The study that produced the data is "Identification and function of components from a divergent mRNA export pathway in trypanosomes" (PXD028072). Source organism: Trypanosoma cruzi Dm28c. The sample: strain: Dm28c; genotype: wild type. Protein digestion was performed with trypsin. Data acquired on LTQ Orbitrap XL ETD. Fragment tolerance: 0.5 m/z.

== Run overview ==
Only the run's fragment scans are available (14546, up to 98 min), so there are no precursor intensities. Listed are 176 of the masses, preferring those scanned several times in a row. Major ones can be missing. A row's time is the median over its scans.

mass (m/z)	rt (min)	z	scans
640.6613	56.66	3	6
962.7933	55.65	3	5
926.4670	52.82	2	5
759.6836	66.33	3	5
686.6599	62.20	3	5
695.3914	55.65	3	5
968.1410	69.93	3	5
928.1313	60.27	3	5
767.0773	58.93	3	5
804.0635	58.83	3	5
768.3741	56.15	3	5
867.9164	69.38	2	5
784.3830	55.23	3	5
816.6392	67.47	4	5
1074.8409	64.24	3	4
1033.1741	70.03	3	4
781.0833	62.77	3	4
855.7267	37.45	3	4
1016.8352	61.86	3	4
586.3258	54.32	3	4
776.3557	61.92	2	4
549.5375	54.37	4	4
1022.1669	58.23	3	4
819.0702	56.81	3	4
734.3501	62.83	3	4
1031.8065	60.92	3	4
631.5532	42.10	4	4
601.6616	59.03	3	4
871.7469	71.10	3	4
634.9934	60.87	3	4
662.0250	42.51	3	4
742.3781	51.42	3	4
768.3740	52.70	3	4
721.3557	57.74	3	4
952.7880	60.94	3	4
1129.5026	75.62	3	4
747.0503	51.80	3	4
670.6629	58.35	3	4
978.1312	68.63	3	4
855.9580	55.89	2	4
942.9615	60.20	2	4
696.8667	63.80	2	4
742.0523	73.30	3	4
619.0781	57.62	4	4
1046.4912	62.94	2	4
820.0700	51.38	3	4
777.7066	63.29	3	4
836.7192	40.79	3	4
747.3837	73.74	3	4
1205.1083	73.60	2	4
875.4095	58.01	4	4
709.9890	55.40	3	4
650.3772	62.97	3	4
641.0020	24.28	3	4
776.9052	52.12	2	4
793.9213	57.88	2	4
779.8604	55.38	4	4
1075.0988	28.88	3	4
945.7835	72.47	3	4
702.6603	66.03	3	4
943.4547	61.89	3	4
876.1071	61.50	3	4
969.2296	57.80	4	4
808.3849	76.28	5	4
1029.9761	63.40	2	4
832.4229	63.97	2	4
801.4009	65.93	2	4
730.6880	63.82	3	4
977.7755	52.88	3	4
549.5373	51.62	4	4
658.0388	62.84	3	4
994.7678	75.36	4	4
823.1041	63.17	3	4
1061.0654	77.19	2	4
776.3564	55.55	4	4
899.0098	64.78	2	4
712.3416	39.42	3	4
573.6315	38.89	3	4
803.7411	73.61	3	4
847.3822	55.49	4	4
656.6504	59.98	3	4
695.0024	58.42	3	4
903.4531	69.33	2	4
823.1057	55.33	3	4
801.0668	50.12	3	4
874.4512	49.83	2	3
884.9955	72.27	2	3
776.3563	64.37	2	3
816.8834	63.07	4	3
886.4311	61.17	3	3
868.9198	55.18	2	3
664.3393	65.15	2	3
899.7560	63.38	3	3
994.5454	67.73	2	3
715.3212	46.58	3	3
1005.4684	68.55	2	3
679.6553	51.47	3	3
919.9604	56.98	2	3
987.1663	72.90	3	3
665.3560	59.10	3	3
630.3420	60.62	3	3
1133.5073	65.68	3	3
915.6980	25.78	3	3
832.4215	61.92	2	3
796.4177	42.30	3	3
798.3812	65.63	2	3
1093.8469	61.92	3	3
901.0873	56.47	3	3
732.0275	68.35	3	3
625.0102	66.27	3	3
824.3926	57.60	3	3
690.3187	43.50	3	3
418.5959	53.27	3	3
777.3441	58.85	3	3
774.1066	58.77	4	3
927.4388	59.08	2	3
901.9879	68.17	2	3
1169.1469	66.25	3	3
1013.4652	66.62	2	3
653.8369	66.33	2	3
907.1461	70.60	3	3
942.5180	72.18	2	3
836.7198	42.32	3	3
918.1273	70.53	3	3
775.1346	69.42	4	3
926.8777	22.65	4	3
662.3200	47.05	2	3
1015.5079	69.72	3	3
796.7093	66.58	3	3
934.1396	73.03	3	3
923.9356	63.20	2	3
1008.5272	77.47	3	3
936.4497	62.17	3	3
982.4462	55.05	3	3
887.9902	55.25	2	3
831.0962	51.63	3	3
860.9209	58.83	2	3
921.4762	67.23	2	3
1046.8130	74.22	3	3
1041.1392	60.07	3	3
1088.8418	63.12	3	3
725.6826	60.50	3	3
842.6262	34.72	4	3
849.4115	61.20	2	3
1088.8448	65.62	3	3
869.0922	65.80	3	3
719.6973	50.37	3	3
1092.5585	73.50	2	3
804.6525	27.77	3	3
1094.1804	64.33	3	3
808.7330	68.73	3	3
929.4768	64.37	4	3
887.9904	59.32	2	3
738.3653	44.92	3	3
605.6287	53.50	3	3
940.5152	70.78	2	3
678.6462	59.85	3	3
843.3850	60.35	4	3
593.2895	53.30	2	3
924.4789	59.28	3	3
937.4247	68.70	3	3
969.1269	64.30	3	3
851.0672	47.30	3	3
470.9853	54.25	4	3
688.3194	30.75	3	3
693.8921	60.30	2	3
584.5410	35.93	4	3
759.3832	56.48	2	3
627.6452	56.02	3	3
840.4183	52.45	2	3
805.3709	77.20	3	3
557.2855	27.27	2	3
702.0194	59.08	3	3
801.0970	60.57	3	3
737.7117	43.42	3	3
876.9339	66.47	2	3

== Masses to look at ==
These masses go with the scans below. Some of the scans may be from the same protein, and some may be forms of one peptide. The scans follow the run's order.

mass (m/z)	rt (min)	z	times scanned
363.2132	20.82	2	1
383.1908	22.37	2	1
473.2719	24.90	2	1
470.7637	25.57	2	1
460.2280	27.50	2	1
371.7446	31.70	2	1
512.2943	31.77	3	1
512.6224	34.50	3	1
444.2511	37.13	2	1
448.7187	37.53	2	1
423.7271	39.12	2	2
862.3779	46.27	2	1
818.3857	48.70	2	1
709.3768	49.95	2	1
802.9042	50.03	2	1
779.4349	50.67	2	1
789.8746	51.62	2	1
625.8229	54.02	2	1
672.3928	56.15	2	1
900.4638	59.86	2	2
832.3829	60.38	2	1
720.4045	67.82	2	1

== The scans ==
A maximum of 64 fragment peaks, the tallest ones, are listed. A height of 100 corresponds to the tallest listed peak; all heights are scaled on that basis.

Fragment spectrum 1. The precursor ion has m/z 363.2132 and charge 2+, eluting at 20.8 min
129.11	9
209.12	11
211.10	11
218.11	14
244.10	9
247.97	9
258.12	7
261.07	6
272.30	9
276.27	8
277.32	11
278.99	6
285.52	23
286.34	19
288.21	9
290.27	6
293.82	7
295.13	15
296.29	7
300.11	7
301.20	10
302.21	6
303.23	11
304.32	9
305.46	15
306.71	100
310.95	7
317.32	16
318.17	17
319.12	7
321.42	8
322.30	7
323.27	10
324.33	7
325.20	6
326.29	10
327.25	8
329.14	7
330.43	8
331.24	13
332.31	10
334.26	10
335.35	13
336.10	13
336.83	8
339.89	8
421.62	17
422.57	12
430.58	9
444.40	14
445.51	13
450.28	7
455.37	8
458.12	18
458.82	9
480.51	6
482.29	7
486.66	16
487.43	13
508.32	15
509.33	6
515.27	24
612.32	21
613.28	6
Ion assignments: 218.11 y2 +AK, 515.27 y5 +APE, 258.12 y5 2+, 612.32 y6 +P, 306.71 y6 2+, 211.10 b2 +LP, 508.32 b5 +APE, 129.11 y1-H2O, 329.14 y3-H2O, 509.33 b5 isotope, 613.28 y6 isotope
Best candidate: LPAPEAK
ID confidence: 85%
Other possibilities: none
Source protein: Transmembrane protein (C3747_20g11, A0A2V2XDT7)

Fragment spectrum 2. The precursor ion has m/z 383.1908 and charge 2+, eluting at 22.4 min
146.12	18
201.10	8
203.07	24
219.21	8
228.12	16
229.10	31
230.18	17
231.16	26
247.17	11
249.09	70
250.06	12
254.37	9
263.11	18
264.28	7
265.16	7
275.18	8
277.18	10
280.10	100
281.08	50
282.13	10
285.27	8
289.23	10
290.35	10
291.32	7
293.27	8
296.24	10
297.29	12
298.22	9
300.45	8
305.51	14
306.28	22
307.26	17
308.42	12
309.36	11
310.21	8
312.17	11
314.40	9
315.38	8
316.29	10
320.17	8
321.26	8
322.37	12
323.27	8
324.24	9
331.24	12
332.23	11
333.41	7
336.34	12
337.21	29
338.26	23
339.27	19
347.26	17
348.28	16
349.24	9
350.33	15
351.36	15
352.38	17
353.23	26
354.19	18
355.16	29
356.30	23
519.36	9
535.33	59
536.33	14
Ion assignments: 306.28 y2 +MR, 535.33 y5 +TAG, 231.16 b2 +MV, 203.07 a2, 536.33 y5 isotope
Best candidate: MVTAGMR
ID confidence: 65%
Other possibilities: none
Source protein: Mitochondrial processing peptidase alpha subunit (TCDM_06891, V5BB16), if the peptide is right

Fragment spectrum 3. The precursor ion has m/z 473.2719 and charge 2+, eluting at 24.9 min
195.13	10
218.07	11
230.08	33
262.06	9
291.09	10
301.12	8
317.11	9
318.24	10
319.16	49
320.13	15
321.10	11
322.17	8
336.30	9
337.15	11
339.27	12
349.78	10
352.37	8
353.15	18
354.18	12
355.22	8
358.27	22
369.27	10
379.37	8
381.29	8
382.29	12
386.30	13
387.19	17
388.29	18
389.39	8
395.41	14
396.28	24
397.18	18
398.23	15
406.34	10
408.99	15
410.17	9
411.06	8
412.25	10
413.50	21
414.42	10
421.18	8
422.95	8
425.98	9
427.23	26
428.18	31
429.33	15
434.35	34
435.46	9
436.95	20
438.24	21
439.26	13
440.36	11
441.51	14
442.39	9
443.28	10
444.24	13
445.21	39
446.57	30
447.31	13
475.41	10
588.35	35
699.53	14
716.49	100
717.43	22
Ion assignments: 218.07 y2 +AK, 388.29 y4 +GL, 475.41 y5 +S, 588.35 y6 +I, 716.49 y7 +Q, 230.08 b2 +TQ, 358.27 b3 +Q, 717.43 y7 isotope
Best candidate: TQQISGLAK
ID confidence: 80%
Other possibilities: TKQQALEK - 5%
Source protein: Mitochondrial carrier protein (TCDM_07721, V5BE12), if the peptide is right

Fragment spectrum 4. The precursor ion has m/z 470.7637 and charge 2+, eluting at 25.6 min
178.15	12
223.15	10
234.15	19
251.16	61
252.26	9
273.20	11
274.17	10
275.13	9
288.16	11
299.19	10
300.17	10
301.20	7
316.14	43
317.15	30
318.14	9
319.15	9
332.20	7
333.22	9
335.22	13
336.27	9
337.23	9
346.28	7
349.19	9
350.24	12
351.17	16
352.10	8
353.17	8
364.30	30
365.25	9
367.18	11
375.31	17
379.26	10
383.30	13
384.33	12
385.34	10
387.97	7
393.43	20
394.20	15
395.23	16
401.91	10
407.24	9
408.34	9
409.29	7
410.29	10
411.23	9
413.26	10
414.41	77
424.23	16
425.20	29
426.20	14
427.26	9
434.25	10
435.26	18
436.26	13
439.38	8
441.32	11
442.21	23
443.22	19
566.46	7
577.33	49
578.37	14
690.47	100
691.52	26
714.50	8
Ion assignments: 375.31 y3 +TVR, 577.33 y5 +SD, 690.47 y6 +L, 414.41 y7 2+ +H, 251.16 b2 +LH, 364.30 b3 +L, 566.46 b5 +SD, 346.28 b3-H2O, 223.15 a2, 365.25 b3 isotope, 578.37 y5 isotope, 691.52 y6 isotope
Best candidate: LHLSDTVR
ID confidence: 90%
Other possibilities: none
Source protein: Gim5A protein (TCDM_00118, V5BTC6)

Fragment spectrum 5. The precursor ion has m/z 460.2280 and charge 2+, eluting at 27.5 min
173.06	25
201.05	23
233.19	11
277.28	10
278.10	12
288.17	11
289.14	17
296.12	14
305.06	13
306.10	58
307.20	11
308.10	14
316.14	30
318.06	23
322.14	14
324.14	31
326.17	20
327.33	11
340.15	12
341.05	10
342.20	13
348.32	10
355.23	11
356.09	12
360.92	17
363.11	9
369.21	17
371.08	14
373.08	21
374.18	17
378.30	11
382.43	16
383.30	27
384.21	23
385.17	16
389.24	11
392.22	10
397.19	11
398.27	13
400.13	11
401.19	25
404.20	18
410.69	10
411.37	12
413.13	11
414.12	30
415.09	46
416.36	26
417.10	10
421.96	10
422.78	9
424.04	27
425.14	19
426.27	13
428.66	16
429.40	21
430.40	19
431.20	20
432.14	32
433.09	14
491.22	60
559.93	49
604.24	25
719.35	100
Ion assignments: 289.14 y2 +NR, 404.20 y3 +D, 491.22 y4 +S, 604.24 y5 +I, 719.35 y6 +D, 201.05 b2 +SL, 316.14 b3 +D, 173.06 a2, 288.17 a3
Best candidate: SLDISDNR
ID confidence: 99%
Other possibilities: none
Source protein: Leucine-rich repeat protein (TCDM_06270, V5BCB6)

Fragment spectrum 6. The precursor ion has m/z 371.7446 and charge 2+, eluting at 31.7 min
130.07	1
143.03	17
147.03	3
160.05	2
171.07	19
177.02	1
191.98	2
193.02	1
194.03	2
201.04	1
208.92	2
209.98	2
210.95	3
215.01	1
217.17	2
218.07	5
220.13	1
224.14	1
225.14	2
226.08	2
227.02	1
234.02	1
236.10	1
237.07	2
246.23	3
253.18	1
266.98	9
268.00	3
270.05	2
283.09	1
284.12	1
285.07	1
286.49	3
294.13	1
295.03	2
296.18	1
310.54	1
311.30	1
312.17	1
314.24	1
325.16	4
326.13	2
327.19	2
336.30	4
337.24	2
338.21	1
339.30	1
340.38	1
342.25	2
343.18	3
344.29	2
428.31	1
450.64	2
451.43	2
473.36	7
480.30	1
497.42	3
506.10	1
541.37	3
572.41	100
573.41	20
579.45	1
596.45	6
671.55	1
Ion assignments: 147.03 y1 +K, 246.23 y2 +V, 473.36 y4 +NL, 572.41 y5 +V, 336.30 y6 2+ +V, 171.07 b2 +AV, 497.42 b5 +VNL, 596.45 b6 +V, 342.25 y3-NH3, 143.03 a2, 573.41 y5 isotope
Best candidate: AVVNLVK
ID confidence: 95%
Other possibilities: none
Source protein: Gim5A protein (TCDM_00118, V5BTC6)

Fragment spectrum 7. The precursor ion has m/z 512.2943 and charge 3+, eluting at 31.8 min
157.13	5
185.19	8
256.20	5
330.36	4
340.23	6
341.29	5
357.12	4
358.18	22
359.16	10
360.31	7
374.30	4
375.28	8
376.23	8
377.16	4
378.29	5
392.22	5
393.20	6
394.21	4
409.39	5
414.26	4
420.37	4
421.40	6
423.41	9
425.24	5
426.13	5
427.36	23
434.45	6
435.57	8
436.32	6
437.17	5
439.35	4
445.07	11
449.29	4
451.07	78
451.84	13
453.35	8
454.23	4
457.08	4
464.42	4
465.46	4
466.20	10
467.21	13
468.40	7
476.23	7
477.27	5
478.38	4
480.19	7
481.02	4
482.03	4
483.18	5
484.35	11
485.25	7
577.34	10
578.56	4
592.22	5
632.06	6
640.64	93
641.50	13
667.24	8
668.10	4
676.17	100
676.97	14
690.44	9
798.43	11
Compared with scan 4, the neutral mass is about 594.35 Da heavier. Shared peaks include scan 4's y3, y5 and y6.
Ion assignments: 375.28 y3 +TVR, 577.34 y5 +SD, 690.44 y6 +L, 640.64 y11 2+, 427.36 y11 3+, 676.17 y12 2+ +A, 451.07 y12 3+, 185.19 b2 +AI, 467.21 b5 +APN, 423.41 b8 2+ +KLH, 358.18 y3-NH3, 449.29 b5-H2O
Best candidate: AIAPNKLHLSDTVR
ID confidence: 99%
Other possibilities: none
Source protein: Gim5A protein (TCDM_00118, V5BTC6)

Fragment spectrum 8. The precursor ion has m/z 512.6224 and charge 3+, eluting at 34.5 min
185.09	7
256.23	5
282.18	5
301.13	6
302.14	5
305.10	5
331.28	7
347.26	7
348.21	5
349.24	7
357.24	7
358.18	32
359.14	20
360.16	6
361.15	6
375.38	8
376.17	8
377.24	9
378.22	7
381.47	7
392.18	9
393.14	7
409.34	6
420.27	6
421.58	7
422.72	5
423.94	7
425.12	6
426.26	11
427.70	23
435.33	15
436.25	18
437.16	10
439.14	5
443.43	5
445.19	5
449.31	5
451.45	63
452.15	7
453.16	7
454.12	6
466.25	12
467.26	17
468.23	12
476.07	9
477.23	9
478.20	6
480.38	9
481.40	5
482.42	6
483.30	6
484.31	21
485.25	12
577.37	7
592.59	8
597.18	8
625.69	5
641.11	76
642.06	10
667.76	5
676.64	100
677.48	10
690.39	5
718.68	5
Compared with scan 7, this peptide measures about 0.98 Da heavier. Recurring here: that scan's b2, y3, y5, y6, y11 2+, y11 3+, y12 2+ and y12 3+.
Ion assignments: 375.38 y3 +TVR, 577.37 y5 +SD, 690.39 y6 +L, 641.11 y11 2+, 427.70 y11 3+, 676.64 y12 2+ +A, 451.45 y12 3+, 185.09 b2 +AI, 480.38 b9 2+, 358.18 y3-NH3
Best candidate: AIAPN(+0.98)KLHLSDTVR
ID confidence: 85%
Other possibilities: none
Source protein: Gim5A protein (TCDM_00118, V5BTC6)

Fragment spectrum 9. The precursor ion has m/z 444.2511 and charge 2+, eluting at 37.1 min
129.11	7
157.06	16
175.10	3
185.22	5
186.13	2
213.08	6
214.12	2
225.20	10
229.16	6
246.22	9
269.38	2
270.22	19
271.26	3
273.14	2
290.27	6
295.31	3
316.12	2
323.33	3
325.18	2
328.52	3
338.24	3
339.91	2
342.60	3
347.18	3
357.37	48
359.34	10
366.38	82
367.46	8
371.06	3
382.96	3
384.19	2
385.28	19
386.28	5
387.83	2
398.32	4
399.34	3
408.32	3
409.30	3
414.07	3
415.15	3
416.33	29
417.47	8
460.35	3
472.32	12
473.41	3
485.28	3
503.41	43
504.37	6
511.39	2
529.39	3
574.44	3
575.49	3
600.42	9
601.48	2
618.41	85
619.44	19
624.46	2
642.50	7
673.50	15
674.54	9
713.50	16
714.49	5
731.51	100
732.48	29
Ion assignments: 175.10 y1 +R, 246.22 y2 +A, 359.34 y3 +L, 416.33 y4 +G, 503.41 y5 +S, 618.41 y6 +D, 731.51 y7 +L, 366.38 y7 2+, 157.06 b2 +GV, 270.22 b3 +L, 385.28 b4 +D, 472.32 b5 +S, 529.39 b6 +G, 642.50 b7 +L, 713.50 b8 +A, 229.16 y2-NH3, 600.42 y6-H2O, 511.39 b6-H2O, 624.46 b7-H2O, 129.11 a2, 386.28 b4 isotope, 417.47 y4 isotope, 473.41 b5 isotope, 504.37 y5 isotope, 601.48 y6-H2O isotope, 619.44 y6 isotope, 732.48 y7 isotope
Best candidate: GVLDSGLAR
ID confidence: 99%
Other possibilities: none
Source protein: Gim5A protein (TCDM_00118, V5BTC6)

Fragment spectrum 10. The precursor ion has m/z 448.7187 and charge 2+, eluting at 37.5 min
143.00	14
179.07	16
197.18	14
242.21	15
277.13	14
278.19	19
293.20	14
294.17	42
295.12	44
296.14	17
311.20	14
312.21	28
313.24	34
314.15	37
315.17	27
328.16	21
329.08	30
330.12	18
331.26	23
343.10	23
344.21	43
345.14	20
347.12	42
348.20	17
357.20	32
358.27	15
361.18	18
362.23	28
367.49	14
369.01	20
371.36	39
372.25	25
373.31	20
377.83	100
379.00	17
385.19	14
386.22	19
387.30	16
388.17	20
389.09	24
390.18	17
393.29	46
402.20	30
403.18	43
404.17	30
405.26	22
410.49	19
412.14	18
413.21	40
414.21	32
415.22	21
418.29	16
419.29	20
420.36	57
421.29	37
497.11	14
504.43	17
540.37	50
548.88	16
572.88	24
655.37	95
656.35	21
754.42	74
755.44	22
Ion assignments: 393.29 y3 +MSR, 540.37 y4 +F, 655.37 y5 +D, 754.42 y6 +V, 377.83 y6 2+, 413.21 y7 2+ +A, 143.00 b2 +AA, 242.21 b3 +V, 357.20 b4 +D, 656.35 y5 isotope, 755.44 y6 isotope
Best candidate: AAVDFMSR
ID confidence: 99%
Other possibilities: none
Source protein: Mitochondrial processing peptidase alpha subunit (TCDM_06891, V5BB16)

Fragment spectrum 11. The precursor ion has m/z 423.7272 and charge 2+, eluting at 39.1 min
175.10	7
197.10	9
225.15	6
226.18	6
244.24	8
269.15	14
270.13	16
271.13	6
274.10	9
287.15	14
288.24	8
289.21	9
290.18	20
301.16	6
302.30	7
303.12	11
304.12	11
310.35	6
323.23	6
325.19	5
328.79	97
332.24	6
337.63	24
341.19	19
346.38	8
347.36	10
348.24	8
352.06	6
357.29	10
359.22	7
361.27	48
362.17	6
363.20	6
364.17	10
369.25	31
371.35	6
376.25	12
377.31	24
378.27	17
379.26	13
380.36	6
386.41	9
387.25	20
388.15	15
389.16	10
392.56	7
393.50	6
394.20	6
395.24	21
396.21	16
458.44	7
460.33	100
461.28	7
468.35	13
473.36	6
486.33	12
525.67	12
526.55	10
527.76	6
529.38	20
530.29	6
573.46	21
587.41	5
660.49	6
Ion assignments: 175.10 y1 +R, 361.27 y2 +W, 460.33 y3 +V, 573.46 y4 +L, 395.24 y6 2+ +DT, 274.10 b3 +GDT, 387.25 b4 +L, 486.33 b5 +V, 328.79 y5-H2O 2+, 369.25 b4-H2O, 468.35 b5-H2O, 359.22 a4, 362.17 y2 isotope, 461.28 y3 isotope
Best candidate: GDTLVWR
ID confidence: 99%
Other possibilities: none
Source protein: Gim5A protein (TCDM_00118, V5BTC6)

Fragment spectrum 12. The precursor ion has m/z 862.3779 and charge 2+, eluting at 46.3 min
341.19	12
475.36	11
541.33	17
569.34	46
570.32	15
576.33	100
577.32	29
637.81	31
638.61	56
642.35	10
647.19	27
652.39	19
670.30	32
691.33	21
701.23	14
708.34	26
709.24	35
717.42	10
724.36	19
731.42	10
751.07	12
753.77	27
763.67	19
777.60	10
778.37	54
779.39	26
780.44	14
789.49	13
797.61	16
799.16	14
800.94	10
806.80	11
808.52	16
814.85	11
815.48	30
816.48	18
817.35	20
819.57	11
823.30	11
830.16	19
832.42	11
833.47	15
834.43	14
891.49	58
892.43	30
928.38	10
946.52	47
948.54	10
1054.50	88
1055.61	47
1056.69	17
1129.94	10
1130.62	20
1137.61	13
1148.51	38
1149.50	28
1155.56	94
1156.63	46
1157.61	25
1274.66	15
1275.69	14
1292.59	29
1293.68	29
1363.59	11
Ion assignments: 475.36 y3 +WNR, 576.33 y4 +T, 691.33 y5 +D, 778.37 y6 +S, 891.49 y7 +L, 1054.50 y8 +Y, 1155.56 y9 +T, 1292.59 y10 +H, 1363.59 y11 +A, 569.34 b5, 670.30 b6 +T, 833.47 b7 +Y, 946.52 b8 +L, 1148.51 b10 +SD, 1274.66 y10-H2O, 928.38 b8-H2O, 541.33 a5, 642.35 a6, 570.32 b5 isotope, 577.32 y4 isotope, 779.39 y6 isotope, 892.43 y7 isotope, 1055.61 y8 isotope, 1149.50 b10 isotope, 1156.63 y9 isotope, 1275.69 y10-H2O isotope, 1293.68 y10 isotope
Best candidate: (+42.01)-SAC(+57.02)AHTYLSDTWNR
ID confidence: 99%
Other possibilities: none
Source protein: Gim5A protein (TCDM_00118, V5BTC6)

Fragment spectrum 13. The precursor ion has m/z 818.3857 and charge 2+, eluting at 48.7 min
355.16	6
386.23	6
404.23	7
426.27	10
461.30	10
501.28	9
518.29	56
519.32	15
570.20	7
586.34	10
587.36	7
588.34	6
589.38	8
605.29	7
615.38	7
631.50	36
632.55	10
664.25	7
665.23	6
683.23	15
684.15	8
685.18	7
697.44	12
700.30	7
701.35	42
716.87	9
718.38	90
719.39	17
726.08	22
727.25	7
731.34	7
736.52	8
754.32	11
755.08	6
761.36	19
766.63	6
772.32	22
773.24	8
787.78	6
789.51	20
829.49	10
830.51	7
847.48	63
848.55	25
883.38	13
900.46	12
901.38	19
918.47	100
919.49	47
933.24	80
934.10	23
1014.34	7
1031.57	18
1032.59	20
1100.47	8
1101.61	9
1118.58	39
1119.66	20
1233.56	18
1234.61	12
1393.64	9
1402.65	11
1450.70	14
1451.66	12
Ion assignments: 461.30 y4, 631.50 y6 +LG, 847.48 y8 +ES, 918.47 y9 +A, 1031.57 y10 +L, 1118.58 y11 +S, 1233.56 y12 +D, 1393.64 y13 +C(+57.02), 697.44 y13 2+, 1450.70 y14 +G, 726.08 y14 2+, 605.29 b6, 789.51 b8 +LA, 1402.65 b14, 829.49 y8-H2O, 386.23 b4-NH3, 700.30 b7-H2O, 772.32 b8-NH3, 901.38 b9-NH3, 1100.47 b11-H2O, 501.28 b5-NH3 or y5-NH3, 518.29 y5 or b5, 701.35 b7-NH3 or y7-NH3, 718.38 y7 or b7, 761.36 y15 2+ or a8, 900.46 b9-H2O or y9-H2O, 1101.61 y11-NH3 or b11-NH3, 632.55 y6 isotope, 773.24 b8-NH3 isotope, 848.55 y8 isotope, 919.49 y9 isotope, 1119.66 y11 isotope, 1234.61 y12 isotope, 1451.66 y14 isotope
Best candidate: NAGC(+57.02)DSLAESLGNLSK
ID confidence: 99%
Other possibilities: none
Source protein: Gim5A protein (TCDM_00118, V5BTC6)

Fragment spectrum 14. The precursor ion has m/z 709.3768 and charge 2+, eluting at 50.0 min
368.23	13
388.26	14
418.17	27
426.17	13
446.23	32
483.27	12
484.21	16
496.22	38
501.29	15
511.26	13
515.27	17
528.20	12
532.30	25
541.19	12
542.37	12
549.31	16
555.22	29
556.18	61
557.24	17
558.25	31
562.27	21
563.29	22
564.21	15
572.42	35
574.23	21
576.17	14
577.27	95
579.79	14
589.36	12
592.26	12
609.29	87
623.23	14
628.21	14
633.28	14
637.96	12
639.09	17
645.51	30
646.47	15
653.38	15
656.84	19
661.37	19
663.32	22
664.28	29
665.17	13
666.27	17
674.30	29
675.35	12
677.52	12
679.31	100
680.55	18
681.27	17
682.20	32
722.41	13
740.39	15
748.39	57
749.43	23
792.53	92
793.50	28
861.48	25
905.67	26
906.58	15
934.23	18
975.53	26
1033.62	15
Ion assignments: 562.27 y4, 661.37 y5 +V, 748.39 y6 +S, 861.48 y7 +L, 975.53 y8 +N, 740.39 b7-NH3, 749.43 y6 isotope
Best candidate: LESLNLSVNC(+57.02)IR
ID confidence: 90%
Other possibilities: none
Source protein: Leucine-rich repeat protein (TCDM_06270, V5BCB6)

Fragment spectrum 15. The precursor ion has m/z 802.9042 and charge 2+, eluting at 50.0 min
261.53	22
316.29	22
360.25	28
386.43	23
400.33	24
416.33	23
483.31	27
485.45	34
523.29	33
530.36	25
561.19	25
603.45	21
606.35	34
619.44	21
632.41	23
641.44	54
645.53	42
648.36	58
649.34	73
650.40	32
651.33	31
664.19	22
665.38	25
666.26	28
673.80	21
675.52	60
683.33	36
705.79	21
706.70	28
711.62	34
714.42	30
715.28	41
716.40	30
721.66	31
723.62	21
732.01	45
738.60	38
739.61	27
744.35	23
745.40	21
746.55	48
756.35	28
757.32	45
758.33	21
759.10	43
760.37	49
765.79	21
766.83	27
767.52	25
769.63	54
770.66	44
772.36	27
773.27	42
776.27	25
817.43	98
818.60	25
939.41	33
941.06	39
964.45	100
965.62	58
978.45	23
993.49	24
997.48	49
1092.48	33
Ion assignments: 416.33 y3 +LQR, 530.36 y5 +GG, 760.37 y7 +DD, 817.43 y8 +G, 964.45 y9 +F, 1092.48 y10 +Q, 603.45 y11 2+ +L, 675.52 y13 2+ +SG, 732.01 y14 2+ +I, 767.52 y15 2+ +A, 400.33 b5, 641.44 b7 +LQ, 818.60 y8 isotope, 965.62 y9 isotope
Best candidate: AAISGLQFGDDGGLQR
ID confidence: 99%
Other possibilities: none
Source protein: Cilia- and flagella-associated protein 251 (TCDM_03937, V5B2C6)

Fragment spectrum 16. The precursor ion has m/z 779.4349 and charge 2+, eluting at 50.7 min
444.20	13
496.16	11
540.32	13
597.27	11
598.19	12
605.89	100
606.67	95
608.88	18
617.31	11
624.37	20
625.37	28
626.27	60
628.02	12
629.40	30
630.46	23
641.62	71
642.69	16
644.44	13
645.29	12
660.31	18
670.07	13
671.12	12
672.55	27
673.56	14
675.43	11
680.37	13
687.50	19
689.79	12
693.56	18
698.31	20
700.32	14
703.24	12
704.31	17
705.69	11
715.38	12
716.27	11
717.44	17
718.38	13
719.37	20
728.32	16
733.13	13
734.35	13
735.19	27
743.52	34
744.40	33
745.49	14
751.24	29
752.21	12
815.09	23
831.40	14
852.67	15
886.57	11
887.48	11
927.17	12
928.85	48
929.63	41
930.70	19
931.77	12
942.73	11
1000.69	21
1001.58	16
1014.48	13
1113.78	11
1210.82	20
Ion assignments: 672.55 y6, 743.52 y7 +A, 929.63 y9 +GE, 1000.69 y10 +A, 1113.78 y11 +L, 1210.82 y12 +P, 605.89 y12 2+, 641.62 y13 2+ +A, 629.40 b6, 886.57 b9 +GEA, 673.56 y6 isotope, 930.70 y9 isotope, 1001.58 y10 isotope
Best candidate: LYAPLAGEAPTVTVR
ID confidence: 99%
Other possibilities: none
Source protein: Phosphatase-like protein (TCDM_13819, V5BCX0)

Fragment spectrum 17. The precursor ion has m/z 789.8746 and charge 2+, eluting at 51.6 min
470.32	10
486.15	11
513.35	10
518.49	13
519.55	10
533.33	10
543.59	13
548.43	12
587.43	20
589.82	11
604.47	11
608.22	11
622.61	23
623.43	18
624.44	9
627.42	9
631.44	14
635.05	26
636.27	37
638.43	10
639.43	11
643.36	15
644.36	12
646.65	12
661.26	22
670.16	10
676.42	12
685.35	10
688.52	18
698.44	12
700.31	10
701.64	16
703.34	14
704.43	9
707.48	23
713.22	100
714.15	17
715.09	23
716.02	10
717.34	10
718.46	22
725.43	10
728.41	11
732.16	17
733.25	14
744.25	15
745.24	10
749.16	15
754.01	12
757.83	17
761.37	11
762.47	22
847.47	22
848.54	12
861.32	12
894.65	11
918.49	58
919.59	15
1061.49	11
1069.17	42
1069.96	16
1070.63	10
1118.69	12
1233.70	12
Against scan 13, the neutral mass is about 57.02 Da lighter. Recurring here: that scan's y6, y8, y9, y11 and y12.
Ion assignments: 631.44 y6, 718.46 y7 +S, 847.47 y8 +E, 918.49 y9 +A, 1118.69 y11 +SL, 1233.70 y12 +D, 661.26 b7, 861.32 b9 +AE, 1061.49 b11 +SL, 848.54 y8 isotope, 919.59 y9 isotope
Best candidate: NAGCDSLAESLGNLSK
ID confidence: 99%
Other possibilities: none
Source protein: Gim5A protein (TCDM_00118, V5BTC6)

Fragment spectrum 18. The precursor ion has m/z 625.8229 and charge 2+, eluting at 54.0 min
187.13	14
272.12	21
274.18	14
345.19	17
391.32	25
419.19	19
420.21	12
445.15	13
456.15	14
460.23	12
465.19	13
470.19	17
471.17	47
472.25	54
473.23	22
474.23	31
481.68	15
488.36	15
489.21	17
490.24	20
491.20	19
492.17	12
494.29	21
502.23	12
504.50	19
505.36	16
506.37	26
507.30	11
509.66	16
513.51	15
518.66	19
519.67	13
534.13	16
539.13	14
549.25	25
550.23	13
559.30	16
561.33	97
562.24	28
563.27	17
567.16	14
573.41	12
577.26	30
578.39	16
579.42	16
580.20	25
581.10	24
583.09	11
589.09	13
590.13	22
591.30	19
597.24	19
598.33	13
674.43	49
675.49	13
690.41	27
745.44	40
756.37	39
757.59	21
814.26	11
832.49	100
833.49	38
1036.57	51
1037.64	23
Ion assignments: 274.18 y2 +VR, 345.19 y3 +A, 474.23 y4 +E, 561.33 y5 +S, 674.43 y6 +I, 745.44 y7 +A, 832.49 y8 +S, 490.24 y9 2+ +F, 1036.57 y10 +G, 272.12 b3 +DVG, 419.19 b4 +F, 506.37 b5 +S, 577.26 b6 +A, 690.41 b7 +I, 559.30 b6-H2O, 187.13 a2, 391.32 a4, 507.30 b5 isotope, 562.24 y5 isotope, 675.49 y6 isotope, 833.49 y8 isotope, 1037.64 y10 isotope
Best candidate: DVGFSAISEAVR
ID confidence: 99%
Other possibilities: none
Source protein: Leucine-rich repeat protein (TCDM_06270, V5BCB6)

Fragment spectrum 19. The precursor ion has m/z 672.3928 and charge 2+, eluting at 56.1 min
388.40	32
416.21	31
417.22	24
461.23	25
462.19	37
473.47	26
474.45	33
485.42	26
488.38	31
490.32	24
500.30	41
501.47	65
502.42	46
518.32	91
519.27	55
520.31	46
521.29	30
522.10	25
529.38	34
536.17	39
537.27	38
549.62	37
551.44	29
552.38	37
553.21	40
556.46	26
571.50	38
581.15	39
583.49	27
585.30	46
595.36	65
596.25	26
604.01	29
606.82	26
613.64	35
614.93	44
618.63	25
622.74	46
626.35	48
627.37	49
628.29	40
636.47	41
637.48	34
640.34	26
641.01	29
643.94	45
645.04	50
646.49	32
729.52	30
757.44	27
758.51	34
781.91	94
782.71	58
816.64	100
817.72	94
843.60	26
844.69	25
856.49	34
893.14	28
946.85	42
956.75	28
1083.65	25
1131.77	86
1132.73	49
Ion assignments: 388.40 y3 +LQK, 501.47 y4 +I, 729.52 y6 +EV, 816.64 y7 +S, 1131.77 y10 +SDI, 843.60 b8, 956.75 b9 +I, 583.49 y5-NH3, 1132.73 y10 isotope
Best candidate: VLSDISEVILQK
ID confidence: 95%
Other possibilities: none
Source protein: ER membrane protein complex subunit 1 (TCDM_02452, V5BW22)

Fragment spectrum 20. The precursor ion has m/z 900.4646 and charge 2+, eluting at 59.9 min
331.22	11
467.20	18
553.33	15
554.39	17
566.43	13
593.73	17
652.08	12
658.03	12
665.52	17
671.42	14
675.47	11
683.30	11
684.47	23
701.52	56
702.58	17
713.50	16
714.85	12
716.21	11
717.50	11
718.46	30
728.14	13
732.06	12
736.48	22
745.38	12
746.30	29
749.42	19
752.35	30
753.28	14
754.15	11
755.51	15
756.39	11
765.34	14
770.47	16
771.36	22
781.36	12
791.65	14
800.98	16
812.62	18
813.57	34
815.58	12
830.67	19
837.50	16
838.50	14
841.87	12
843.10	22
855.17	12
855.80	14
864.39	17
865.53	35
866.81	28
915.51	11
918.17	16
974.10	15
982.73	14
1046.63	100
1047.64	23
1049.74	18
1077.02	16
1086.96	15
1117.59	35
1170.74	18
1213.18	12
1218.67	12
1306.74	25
Ion assignments: 701.52 y6, 1046.63 y9 +FPT, 1117.59 y10 +A, 1218.67 y11 +T, 683.30 b6, 684.47 y6-NH3, 665.52 b6-H2O, 736.48 b7-H2O, 554.39 a5, 702.58 y6 isotope, 1047.64 y9 isotope
Best candidate: FYALSTAFPTPITNEK
ID confidence: 90%
Other possibilities: none
Source protein: Calreticulin (TCDM_10422, V5AMP1)

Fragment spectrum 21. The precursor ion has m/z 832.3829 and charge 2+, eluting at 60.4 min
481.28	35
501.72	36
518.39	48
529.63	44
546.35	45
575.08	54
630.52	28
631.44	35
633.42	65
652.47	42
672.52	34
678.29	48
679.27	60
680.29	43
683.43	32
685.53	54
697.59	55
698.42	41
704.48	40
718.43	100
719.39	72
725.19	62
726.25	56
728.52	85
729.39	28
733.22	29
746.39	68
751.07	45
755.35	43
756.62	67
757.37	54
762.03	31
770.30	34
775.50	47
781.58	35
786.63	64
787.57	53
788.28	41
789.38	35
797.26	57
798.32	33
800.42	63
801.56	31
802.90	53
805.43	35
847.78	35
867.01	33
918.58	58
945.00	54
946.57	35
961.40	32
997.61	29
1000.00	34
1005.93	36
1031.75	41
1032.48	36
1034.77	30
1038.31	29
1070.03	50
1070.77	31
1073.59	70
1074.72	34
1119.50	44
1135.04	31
Relative to scan 13, this peptide measures about 27.99 Da heavier. The peaks in common include scan 13's y6, y9, y10 and y13 2+.
Ion assignments: 518.39 y5, 631.44 y6 +L, 718.43 y7 +S, 918.58 y9 +AE, 1031.75 y10 +L, 697.59 y13 2+ +C(+57.02)DS, 746.39 b7
Best candidate: (+27.99)-NAGC(+57.02)DSLAESLGNLSK
ID confidence: 75%
Other possibilities: none
Source protein: Gim5A protein (TCDM_00118, V5BTC6), if the peptide is right

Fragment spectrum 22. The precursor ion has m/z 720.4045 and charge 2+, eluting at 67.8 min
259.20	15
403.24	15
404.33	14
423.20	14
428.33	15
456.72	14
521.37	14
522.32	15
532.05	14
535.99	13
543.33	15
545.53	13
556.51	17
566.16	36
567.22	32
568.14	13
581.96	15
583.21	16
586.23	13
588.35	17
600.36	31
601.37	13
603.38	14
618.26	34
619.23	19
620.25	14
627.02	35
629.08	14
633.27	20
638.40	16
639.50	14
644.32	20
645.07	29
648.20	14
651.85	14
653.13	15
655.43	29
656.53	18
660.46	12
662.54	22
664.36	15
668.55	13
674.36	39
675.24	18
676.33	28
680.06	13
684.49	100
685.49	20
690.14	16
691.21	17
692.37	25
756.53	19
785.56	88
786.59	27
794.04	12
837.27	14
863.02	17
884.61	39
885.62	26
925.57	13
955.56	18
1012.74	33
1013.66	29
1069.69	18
Ion assignments: 684.49 y5, 785.56 y6 +T, 884.61 y7 +V, 1012.74 y8 +Q, 428.33 b5, 655.43 b7 +QV, 756.53 b8 +T, 638.40 b7-NH3, 685.49 y5 isotope, 786.59 y6 isotope, 885.62 y7 isotope
Best candidate: DAGALQVTPWLLR
ID confidence: 99%
Other possibilities: none
Source protein: Dynein axonemal intermediate chain 4 (TCDM_07165, V5BJK6)

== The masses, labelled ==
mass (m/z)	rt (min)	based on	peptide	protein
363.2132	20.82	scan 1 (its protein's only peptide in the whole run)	LPAPEAK	Transmembrane protein (A0A2V2XDT7) (rests on one peptide)
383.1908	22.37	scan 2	MVTAGMR (uncertain)	Mitochondrial processing peptidase alpha subunit (V5BB16), if the peptide is right
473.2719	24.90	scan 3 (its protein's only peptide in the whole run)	TQQISGLAK (uncertain)	Mitochondrial carrier protein (V5BE12), if the peptide is right (rests on one peptide)
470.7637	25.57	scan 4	LHLSDTVR	Gim5A protein (V5BTC6)
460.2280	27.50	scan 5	SLDISDNR	Leucine-rich repeat protein (V5BCB6)
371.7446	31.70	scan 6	AVVNLVK	Gim5A protein (V5BTC6)
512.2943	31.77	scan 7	AIAPNKLHLSDTVR	Gim5A protein (V5BTC6)
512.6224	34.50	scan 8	AIAPN(+0.98)KLHLSDTVR	Gim5A protein (V5BTC6)
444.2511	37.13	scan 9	GVLDSGLAR	Gim5A protein (V5BTC6)
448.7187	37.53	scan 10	AAVDFMSR	Mitochondrial processing peptidase alpha subunit (V5BB16)
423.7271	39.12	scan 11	GDTLVWR	Gim5A protein (V5BTC6)
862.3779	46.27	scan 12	(+42.01)-SAC(+57.02)AHTYLSDTWNR	Gim5A protein (V5BTC6)
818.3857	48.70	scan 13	NAGC(+57.02)DSLAESLGNLSK	Gim5A protein (V5BTC6)
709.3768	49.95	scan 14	LESLNLSVNC(+57.02)IR	Leucine-rich repeat protein (V5BCB6)
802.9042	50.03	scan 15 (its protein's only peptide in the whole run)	AAISGLQFGDDGGLQR	Cilia- and flagella-associated protein 251 (V5B2C6) (rests on one peptide)
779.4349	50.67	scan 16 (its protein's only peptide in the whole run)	LYAPLAGEAPTVTVR	Phosphatase-like protein (V5BCX0) (rests on one peptide)
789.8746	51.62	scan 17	NAGCDSLAESLGNLSK	Gim5A protein (V5BTC6)
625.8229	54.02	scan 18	DVGFSAISEAVR	Leucine-rich repeat protein (V5BCB6)
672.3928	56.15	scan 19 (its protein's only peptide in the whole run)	VLSDISEVILQK	ER membrane protein complex subunit 1 (V5BW22) (rests on one peptide)
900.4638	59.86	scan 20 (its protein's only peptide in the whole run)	FYALSTAFPTPITNEK	Calreticulin (V5AMP1) (rests on one peptide)
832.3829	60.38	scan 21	(+27.99)-NAGC(+57.02)DSLAESLGNLSK (uncertain)	Gim5A protein (V5BTC6), if the peptide is right
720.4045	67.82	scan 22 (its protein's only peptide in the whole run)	DAGALQVTPWLLR	Dynein axonemal intermediate chain 4 (V5BJK6) (rests on one peptide)

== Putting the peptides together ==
- Scans 4, 6, 7, 8, 9, 11, 12, 13 and 17: 7 peptides of Gim5A protein (TCDM_00118, V5BTC6). These scans cover residues 2-15, 35-50, 81-87, 112-120, 176-182 and 218-231 of its 244 residues. Scan 21 may belong here too.
- Scans 5, 14 and 18: 3 peptides of Leucine-rich repeat protein (TCDM_06270, V5BCB6). These scans cover residues 169-176 and 197-220 of its 351 residues.